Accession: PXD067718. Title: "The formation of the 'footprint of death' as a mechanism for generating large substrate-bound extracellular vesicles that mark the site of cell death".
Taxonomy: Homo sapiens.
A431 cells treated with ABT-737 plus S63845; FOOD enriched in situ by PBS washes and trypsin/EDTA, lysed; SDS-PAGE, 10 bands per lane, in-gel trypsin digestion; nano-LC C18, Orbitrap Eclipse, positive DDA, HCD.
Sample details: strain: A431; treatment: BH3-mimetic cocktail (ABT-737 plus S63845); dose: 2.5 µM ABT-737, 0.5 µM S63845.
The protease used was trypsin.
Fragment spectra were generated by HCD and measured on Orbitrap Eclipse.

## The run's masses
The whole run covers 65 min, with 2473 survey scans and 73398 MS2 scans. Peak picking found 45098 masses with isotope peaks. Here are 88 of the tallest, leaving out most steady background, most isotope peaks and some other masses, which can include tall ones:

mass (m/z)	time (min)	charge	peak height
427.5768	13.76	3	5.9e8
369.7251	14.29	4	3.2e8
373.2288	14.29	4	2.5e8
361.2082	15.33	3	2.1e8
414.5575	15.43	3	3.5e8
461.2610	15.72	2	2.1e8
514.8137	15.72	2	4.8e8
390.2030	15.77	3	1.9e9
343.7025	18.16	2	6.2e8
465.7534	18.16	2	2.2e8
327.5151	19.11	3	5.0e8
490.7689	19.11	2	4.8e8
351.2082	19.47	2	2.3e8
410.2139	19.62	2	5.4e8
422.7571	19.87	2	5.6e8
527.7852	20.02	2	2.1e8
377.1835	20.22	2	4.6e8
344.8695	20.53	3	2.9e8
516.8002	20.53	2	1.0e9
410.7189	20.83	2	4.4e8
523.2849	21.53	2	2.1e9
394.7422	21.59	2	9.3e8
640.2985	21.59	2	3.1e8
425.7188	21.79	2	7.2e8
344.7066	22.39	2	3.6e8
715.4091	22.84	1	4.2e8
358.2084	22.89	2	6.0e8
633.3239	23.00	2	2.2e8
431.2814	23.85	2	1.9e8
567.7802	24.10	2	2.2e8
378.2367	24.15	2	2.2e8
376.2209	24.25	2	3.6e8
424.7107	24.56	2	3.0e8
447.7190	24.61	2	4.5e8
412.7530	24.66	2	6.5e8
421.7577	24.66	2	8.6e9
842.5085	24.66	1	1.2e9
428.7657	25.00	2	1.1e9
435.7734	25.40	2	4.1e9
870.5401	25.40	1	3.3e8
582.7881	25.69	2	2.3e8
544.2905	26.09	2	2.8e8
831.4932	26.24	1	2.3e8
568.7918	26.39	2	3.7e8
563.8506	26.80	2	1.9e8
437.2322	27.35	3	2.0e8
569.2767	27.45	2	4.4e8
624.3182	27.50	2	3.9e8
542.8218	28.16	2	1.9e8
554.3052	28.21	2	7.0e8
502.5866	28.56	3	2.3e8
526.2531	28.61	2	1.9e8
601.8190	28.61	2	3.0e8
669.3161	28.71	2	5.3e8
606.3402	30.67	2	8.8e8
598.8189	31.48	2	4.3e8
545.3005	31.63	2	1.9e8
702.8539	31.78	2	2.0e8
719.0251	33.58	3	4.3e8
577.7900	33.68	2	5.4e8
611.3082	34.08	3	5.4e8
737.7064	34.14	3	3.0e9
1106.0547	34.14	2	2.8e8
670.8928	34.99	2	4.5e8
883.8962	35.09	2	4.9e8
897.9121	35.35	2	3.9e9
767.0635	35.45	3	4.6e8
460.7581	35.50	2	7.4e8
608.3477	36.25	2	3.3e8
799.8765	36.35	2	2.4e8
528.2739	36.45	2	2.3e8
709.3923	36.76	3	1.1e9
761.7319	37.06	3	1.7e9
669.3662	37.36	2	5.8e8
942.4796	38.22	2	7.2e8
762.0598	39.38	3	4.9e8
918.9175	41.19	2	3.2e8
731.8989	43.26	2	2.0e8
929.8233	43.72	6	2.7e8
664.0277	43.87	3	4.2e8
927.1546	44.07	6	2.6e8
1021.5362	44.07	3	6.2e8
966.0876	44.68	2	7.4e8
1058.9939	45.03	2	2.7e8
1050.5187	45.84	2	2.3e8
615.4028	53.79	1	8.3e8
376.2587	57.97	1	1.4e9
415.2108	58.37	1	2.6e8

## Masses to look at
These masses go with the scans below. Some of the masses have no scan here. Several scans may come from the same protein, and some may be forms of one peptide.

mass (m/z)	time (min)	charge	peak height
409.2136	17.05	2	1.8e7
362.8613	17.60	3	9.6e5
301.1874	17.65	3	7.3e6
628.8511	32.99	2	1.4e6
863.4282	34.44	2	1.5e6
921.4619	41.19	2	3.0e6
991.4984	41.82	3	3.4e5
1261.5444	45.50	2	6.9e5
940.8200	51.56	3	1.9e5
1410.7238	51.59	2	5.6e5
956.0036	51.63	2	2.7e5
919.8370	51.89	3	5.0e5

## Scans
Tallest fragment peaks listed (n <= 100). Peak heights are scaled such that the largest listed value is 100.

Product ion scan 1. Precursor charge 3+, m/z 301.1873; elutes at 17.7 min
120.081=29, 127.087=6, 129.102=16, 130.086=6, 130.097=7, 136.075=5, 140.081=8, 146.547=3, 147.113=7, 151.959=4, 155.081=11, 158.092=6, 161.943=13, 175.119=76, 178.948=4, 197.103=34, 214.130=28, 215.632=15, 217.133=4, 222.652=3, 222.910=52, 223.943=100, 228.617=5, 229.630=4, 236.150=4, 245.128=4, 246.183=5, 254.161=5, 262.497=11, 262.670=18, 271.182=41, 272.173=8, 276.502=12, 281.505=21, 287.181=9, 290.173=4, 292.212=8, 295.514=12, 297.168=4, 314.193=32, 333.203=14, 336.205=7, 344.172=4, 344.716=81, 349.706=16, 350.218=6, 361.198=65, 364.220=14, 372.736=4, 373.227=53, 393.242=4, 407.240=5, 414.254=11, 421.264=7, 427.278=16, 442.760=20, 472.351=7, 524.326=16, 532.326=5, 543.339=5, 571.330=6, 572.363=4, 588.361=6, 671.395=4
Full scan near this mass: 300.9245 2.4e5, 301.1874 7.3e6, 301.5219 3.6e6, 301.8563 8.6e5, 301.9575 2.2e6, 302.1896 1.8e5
Best candidate: GRFPIRR (0.99)
Peak assignments: 120.081 is immonium F, 158.092 is y1-NH3, 175.119 is y1, 197.103 is b2-NH3, 214.130 is b2, 217.133 is int(FP-CO), 222.652 is y3++, 229.630 is b4++, 245.128 is int(FP), 262.670 is y4-NH3++, 271.182 is y4++, 295.514 is p-NH3+++, 314.193 is y2-NH3, 333.203 is a3, 336.205 is y5-NH3++, 344.172 is b3-NH3, 344.716 is y5++, 361.198 is b3, 364.220 is b6++, 414.254 is y6-NH3++, 427.278 is y3-NH3, 524.326 is y4-NH3, 543.339 is a5, 571.330 is b5, 671.395 is y5-NH3

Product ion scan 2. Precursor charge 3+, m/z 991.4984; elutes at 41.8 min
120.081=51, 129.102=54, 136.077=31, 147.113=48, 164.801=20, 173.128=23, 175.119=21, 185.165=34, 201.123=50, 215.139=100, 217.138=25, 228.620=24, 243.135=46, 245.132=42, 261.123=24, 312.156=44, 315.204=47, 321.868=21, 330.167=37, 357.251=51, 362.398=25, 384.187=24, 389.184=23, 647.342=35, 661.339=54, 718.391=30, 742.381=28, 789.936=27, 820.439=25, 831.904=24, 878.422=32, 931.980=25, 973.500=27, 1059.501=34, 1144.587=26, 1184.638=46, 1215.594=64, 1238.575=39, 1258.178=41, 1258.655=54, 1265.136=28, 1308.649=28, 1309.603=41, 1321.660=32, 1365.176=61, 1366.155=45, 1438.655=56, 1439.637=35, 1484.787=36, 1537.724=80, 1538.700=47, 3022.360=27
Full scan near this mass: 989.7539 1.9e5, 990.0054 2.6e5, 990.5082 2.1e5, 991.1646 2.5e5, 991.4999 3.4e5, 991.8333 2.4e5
Best candidate: no reliable match

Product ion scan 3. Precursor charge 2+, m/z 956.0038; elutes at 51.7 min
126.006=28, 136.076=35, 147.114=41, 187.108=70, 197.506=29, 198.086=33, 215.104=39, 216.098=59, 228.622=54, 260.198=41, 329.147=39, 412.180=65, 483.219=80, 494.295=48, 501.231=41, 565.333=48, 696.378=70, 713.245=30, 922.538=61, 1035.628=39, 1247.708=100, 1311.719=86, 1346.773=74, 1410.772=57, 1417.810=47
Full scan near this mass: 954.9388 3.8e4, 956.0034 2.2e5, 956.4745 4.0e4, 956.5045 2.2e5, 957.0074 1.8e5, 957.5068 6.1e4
Best candidate: DVNTAVM[Oxidation]ELLIMAYALK (0.99)
Peak assignments: 136.076 is immonium Y, 147.114 is y1, 187.108 is a2, 198.086 is int(NT-H2O), 215.104 is b2, 216.098 is int(NT), 260.198 is y2, 329.147 is b3, 412.180 is b4-H2O, 483.219 is b5-H2O, 494.295 is y4, 501.231 is b5, 565.333 is y5, 696.378 is y6, 922.538 is y8, 1035.628 is y9, 1247.708 is y11-CH4SO, 1311.719 is y11, 1346.773 is y12-CH4SO, 1410.772 is y12, 1417.810 is y13-CH4SO

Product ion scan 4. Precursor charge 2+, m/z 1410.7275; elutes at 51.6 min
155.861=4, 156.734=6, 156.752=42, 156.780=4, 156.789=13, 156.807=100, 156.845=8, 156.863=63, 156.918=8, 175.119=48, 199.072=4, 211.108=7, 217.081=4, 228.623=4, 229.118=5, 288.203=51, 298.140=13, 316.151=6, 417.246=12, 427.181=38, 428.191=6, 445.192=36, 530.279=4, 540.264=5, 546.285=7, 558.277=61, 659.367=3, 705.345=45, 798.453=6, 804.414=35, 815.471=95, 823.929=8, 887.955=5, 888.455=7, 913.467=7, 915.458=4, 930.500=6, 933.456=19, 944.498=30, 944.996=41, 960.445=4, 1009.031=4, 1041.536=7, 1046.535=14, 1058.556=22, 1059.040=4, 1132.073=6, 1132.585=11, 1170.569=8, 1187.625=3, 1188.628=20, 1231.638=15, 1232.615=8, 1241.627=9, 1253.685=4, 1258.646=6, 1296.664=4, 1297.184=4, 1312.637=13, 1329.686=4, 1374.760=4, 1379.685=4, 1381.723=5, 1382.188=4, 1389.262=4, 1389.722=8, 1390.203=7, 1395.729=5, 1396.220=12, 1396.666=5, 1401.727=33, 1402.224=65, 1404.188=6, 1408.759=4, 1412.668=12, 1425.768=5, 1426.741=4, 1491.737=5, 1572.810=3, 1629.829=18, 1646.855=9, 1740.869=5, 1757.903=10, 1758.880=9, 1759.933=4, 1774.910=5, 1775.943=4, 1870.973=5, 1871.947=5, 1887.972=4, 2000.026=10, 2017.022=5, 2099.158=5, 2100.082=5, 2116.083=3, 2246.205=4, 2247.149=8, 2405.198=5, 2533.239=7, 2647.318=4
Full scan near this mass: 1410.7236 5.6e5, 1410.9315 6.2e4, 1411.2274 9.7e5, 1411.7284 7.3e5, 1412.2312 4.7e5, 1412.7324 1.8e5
Best candidate: [Acetyl]-SVSEIFVELQGFLAAEQDIREEIR (0.99)
Peak assignments: 175.119 is y1, 199.072 is int(SE-H2O), 211.108 is b2-H2O, 217.081 is int(SE), 229.118 is b2, 288.203 is y2, 298.140 is b3-H2O, 316.151 is b3, 417.246 is y3, 427.181 is b4-H2O, 445.192 is b4, 530.279 is a5, 540.264 is b5-H2O, 546.285 is y4, 558.277 is b5, 705.345 is b6, 798.453 is y6-NH3, 804.414 is b7, 815.471 is y6, 823.929 is y14++, 887.955 is y15++, 888.455 is y15++ 13C, 913.467 is y7-NH3, 915.458 is b8-H2O, 930.500 is y7, 933.456 is b8, 944.498 is y16++, 944.996 is y16++ 13C, 1009.031 is y17++, 1041.536 is y8-NH3, 1046.535 is b9, 1058.556 is y8, 1132.073 is y19++, 1170.569 is y9-NH3, 1188.628 is y20++, 1231.638 is b11, 1241.627 is y10-NH3, 1258.646 is y10, 1296.664 is y22++, 1312.637 is y11-NH3, 1329.686 is y11, 1401.727 is p-H2O++, 1402.224 is p-NH3++, 1572.810 is y13-NH3, 1629.829 is y14-NH3, 1646.855 is y14, 1757.903 is y15-NH3, 1774.910 is y15, 1870.973 is y16-NH3, 1887.972 is y16, 2000.026 is y17-NH3, 2017.022 is y17, 2116.083 is y18, 2533.239 is b22

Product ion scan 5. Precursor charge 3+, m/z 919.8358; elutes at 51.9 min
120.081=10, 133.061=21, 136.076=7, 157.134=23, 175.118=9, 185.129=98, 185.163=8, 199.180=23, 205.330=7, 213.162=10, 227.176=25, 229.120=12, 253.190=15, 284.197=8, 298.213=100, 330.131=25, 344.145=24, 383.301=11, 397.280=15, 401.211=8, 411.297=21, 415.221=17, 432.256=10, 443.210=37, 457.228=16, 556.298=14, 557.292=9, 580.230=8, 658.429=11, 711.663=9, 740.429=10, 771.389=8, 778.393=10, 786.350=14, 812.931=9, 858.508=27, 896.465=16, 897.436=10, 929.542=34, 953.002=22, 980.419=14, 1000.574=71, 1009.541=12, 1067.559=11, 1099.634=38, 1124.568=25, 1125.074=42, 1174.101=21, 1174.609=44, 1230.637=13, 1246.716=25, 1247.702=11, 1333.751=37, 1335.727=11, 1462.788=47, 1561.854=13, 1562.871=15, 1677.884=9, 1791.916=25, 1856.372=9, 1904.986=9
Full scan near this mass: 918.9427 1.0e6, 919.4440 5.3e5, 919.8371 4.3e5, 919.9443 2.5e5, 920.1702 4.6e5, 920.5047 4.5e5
Best candidate: IAIIVDDIIDDVESFVAAAEILKER (0.99)
Peak assignments: 120.081 is immonium F, 157.134 is a2, 175.118 is y1, 185.129 is b2, 185.163 is int(IV-CO), 199.180 is int(II-CO), 213.162 is int(IV), 227.176 is int(II), 229.120 is int(DI), 298.213 is b3, 330.131 is int(VDD), 344.145 is int(DDI), 383.301 is a4, 397.280 is int(AIIV), 411.297 is b4, 432.256 is y3, 457.228 is int(DDII), 658.429 is y5, 740.429 is b7, 858.508 is y7, 896.465 is y16++, 929.542 is y8, 953.002 is y17++, 1000.574 is y9, 1009.541 is y18++, 1099.634 is y10, 1124.568 is y20++, 1125.074 is y20++ 13C, 1174.101 is y21++, 1174.609 is y21++ 13C, 1230.637 is y22++, 1246.716 is y11, 1333.751 is y12, 1462.788 is y13, 1561.854 is y14, 1791.916 is y16, 1904.986 is y17

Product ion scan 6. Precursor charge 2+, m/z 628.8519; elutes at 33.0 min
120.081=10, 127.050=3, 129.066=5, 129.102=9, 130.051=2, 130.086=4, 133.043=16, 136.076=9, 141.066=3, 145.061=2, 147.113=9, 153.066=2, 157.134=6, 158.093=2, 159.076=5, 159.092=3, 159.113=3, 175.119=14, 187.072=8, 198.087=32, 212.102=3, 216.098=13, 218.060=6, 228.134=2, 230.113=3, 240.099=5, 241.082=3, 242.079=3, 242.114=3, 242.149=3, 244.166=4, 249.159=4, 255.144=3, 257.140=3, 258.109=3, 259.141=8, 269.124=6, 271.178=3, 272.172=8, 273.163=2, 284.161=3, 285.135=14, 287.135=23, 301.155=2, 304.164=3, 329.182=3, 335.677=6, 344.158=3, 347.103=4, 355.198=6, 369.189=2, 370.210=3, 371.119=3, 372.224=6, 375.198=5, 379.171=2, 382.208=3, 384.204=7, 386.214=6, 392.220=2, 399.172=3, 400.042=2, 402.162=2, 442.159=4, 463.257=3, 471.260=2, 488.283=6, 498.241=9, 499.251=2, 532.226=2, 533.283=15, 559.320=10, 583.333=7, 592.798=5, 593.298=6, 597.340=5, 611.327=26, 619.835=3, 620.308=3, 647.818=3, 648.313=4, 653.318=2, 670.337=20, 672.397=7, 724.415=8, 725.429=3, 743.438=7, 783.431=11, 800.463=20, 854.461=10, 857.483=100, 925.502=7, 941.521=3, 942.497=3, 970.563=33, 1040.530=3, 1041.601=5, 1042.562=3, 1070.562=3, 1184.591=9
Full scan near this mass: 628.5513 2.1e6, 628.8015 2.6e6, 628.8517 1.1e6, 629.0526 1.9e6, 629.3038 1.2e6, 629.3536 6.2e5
Best candidate: GSAALGGALALAER (0.99)
Peak assignments: 127.050 is b2-H2O, 129.066 is int(GA), 141.066 is int(SA-H2O), 145.061 is b2, 158.093 is y1-NH3, 159.076 is int(SA), 175.119 is y1, 198.087 is b3-H2O, 212.102 is int(SAA-H2O), 216.098 is b3, 228.134 is int(LGG), 230.113 is int(SAA), 242.149 is int(ALG), 259.141 is a4, 269.124 is b4-H2O, 287.135 is b4, 304.164 is y2, 372.224 is y7++, 375.198 is y3, 382.208 is b5-H2O, 392.220 is y8-NH3++, 471.260 is y4-NH3, 488.283 is y4, 559.320 is y5, 672.397 is y6, 725.429 is y7-H2O, 743.438 is y7, 783.431 is y8-NH3, 800.463 is y8, 857.483 is y9, 970.563 is y10, 1041.601 is y11

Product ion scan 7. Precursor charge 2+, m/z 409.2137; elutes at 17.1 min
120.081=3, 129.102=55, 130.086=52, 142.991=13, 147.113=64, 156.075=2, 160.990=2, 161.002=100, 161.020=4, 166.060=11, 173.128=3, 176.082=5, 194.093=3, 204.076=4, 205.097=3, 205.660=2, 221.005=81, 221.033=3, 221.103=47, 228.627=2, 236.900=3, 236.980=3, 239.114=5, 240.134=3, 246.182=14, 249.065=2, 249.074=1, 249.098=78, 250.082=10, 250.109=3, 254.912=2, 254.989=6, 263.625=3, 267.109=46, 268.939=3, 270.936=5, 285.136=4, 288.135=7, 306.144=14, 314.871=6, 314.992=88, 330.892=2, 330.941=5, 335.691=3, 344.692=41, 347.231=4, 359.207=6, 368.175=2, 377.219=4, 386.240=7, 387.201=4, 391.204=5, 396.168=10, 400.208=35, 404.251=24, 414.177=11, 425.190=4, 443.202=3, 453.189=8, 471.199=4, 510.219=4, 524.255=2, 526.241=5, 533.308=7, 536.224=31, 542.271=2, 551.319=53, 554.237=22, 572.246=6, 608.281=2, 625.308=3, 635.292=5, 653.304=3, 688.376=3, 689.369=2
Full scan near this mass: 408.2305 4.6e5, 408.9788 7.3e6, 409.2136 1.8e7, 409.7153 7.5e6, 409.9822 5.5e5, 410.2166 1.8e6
Best candidate: EHFGTVK (0.99)
Peak assignments: 120.081 is immonium F, 129.102 is y1-H2O, 130.086 is y1-NH3, 147.113 is y1, 205.097 is int(FG), 239.114 is a2, 246.182 is y2, 249.098 is b2-H2O, 267.109 is b2, 285.136 is int(HF), 288.135 is int(FGT-H2O), 306.144 is int(FGT), 335.691 is y6-H2O++, 344.692 is y6++, 347.231 is y3, 386.240 is y4-H2O, 396.168 is b3-H2O, 400.208 is p-H2O++, 404.251 is y4, 414.177 is b3, 443.202 is a4, 453.189 is b4-H2O, 471.199 is b4, 533.308 is y5-H2O, 551.319 is y5, 554.237 is b5-H2O, 572.246 is b5, 653.304 is b6-H2O, 688.376 is y6

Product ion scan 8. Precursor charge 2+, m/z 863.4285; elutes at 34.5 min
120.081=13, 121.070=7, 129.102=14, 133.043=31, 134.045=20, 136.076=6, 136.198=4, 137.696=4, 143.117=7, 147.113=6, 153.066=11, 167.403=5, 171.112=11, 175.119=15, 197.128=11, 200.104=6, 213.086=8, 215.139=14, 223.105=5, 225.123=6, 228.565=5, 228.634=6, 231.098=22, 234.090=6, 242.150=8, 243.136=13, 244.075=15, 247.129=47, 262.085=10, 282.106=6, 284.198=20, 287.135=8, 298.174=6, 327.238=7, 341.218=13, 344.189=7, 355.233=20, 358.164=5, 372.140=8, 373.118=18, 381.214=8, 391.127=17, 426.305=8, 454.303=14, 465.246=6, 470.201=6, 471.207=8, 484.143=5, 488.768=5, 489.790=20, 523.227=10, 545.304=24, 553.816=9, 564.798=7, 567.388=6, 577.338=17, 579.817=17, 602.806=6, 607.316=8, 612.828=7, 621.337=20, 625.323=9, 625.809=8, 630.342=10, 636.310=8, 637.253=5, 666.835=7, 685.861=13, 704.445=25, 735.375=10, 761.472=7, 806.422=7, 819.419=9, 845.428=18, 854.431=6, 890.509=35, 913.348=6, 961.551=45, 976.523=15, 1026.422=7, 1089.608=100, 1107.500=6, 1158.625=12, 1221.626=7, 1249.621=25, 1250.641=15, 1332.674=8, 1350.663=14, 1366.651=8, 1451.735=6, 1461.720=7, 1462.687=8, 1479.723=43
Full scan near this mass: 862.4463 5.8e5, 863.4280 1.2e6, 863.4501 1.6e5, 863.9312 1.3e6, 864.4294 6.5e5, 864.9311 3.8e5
Best candidate: LGLAVIHGEAQC[Carbamidomethyl]TELD (0.99)
Peak assignments: 133.043 is immonium C(cam), 134.045 is y1, 143.117 is a2, 171.112 is b2, 200.104 is int(AQ), 213.086 is int(TE-H2O), 215.139 is int(EL-CO), 225.123 is int(EL-H2O), 231.098 is int(TE), 234.090 is int(C[Carbamidomethyl]T-CO), 242.150 is int(GLA), 243.136 is int(EL), 244.075 is int(C[Carbamidomethyl]T-H2O), 247.129 is y2, 262.085 is int(C[Carbamidomethyl]T), 284.198 is b3, 327.238 is a4, 341.218 is int(GLAV), 355.233 is b4, 358.164 is y3-H2O, 373.118 is int(C[Carbamidomethyl]TE-H2O), 391.127 is int(C[Carbamidomethyl]TE), 426.305 is a5, 454.303 is b5, 545.304 is b11++, 567.388 is b6, 625.323 is b12++, 637.253 is y5, 666.835 is b13-H2O++, 704.445 is b7, 761.472 is b8, 854.431 is p-H2O++, 890.509 is b9, 961.551 is b10, 1089.608 is b11, 1249.621 is b12, 1332.674 is b13-H2O, 1451.735 is a14, 1461.720 is b14-H2O, 1462.687 is b14-NH3, 1479.723 is b14

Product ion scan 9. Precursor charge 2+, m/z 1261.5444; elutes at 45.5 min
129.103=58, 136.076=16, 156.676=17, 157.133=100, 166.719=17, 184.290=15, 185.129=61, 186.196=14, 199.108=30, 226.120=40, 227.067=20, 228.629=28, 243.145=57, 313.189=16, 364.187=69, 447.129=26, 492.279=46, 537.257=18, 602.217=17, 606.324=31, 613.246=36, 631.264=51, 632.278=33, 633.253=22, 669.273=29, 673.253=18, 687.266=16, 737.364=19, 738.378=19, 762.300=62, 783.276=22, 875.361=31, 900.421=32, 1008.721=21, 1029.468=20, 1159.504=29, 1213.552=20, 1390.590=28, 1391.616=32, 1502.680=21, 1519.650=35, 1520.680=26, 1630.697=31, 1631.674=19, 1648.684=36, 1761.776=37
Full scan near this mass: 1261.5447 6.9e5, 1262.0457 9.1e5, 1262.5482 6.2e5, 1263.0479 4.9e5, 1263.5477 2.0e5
Best candidate: AIEDSDMLQETMEEYMNKPTF (0.99)
Peak assignments: 136.076 is immonium Y, 157.133 is a2, 185.129 is b2, 199.108 is int(PT), 243.145 is int(NK), 364.187 is y3, 492.279 is y4, 606.324 is y5, 613.246 is b6-H2O, 631.264 is b6, 737.364 is y6, 762.300 is b7, 900.421 is y7, 1029.468 is y8, 1390.590 is y11, 1519.650 is y12, 1630.697 is y13-NH3

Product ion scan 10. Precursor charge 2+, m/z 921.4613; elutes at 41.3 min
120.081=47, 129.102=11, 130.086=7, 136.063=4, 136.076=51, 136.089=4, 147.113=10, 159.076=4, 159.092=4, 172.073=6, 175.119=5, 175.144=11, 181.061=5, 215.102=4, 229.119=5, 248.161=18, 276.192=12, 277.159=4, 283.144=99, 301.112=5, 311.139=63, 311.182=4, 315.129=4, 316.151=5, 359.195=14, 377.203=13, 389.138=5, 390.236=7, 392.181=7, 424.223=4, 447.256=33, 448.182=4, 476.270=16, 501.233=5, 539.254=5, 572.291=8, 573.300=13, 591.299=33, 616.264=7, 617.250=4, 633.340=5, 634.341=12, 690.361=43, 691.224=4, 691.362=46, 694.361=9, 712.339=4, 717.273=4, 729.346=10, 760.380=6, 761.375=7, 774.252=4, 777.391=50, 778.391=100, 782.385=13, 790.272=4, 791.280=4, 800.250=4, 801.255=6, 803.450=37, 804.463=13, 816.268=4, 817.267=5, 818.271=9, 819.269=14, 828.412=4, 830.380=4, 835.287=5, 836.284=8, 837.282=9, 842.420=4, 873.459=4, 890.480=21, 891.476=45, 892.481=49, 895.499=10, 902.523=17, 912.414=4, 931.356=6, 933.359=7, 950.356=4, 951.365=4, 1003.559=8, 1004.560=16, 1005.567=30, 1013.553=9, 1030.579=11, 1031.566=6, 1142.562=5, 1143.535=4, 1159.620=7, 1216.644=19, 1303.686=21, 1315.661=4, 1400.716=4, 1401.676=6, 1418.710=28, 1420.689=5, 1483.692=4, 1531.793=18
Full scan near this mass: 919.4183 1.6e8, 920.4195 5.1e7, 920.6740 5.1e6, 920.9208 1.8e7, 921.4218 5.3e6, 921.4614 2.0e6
Best candidate: FYLDSGEQVLVDVETK (0.99)
Peak assignments: 120.081 is immonium F, 129.102 is y1-H2O, 130.086 is y1-NH3, 136.076 is immonium Y, 147.113 is y1, 215.102 is int(VD), 229.119 is int(LD), 248.161 is y2, 283.144 is a2, 311.139 is b2, 315.129 is int(GEQ), 316.151 is int(LDS), 359.195 is y3-H2O, 377.203 is y3, 392.181 is int(YLD), 424.223 is b3, 476.270 is y4, 539.254 is b4, 591.299 is y5, 690.361 is y6, 803.450 is y7, 902.523 is y8, 1013.553 is y9-NH3, 1030.579 is y9, 1159.620 is y10, 1216.644 is y11, 1303.686 is y12, 1401.676 is y13-NH3, 1418.710 is y13, 1531.793 is y14

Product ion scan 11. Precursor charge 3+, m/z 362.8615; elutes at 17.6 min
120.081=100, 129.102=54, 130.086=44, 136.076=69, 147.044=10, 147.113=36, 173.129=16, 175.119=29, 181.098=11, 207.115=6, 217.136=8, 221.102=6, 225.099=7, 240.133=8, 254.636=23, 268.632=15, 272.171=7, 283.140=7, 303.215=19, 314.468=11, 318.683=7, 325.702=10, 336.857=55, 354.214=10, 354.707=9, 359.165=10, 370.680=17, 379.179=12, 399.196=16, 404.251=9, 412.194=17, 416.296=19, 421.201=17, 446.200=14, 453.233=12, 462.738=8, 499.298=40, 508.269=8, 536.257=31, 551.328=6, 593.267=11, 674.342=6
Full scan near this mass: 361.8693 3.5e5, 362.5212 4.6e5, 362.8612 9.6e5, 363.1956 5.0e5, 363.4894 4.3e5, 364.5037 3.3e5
Best candidate: no peptide assigned

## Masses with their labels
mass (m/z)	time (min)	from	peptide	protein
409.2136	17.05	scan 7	EHFGTVK	TSN
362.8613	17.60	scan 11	unknown	-
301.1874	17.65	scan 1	GRFPIRR	MRPS25
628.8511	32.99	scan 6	GSAALGGALALAER	MZT2B
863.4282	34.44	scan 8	LGLAVIHGEAQC[Carbamidomethyl]TELD	PRPSAP1
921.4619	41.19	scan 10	FYLDSGEQVLVDVETK	MRPS25
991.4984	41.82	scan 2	unknown	-
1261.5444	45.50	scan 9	AIEDSDMLQETMEEYMNKPTF	AP1S3
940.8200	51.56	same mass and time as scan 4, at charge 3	[Acetyl]-SVSEIFVELQGFLAAEQDIREEIR	TSN
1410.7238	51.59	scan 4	[Acetyl]-SVSEIFVELQGFLAAEQDIREEIR	TSN
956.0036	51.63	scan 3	DVNTAVM[Oxidation]ELLIMAYALK	PRPSAP1
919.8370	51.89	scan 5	IAIIVDDIIDDVESFVAAAEILKER	PRPSAP1

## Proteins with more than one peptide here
- Scans 1 and 10: 2 peptides of Small ribosomal subunit protein mS25 (MRPS25, P82663). These scans cover residues 5-11 and 78-93 of its 173 residues.
- Scans 3, 5 and 8: 3 peptides of Phosphoribosyl pyrophosphate synthase-associated protein 1 (PRPSAP1, Q14558). These scans cover residues 69-85, 193-208 and 251-275 of its 356 residues.
- Scans 4 and 7: 2 peptides of Translin (TSN, Q15631). These scans cover residues 2-25 and 63-69 of its 228 residues.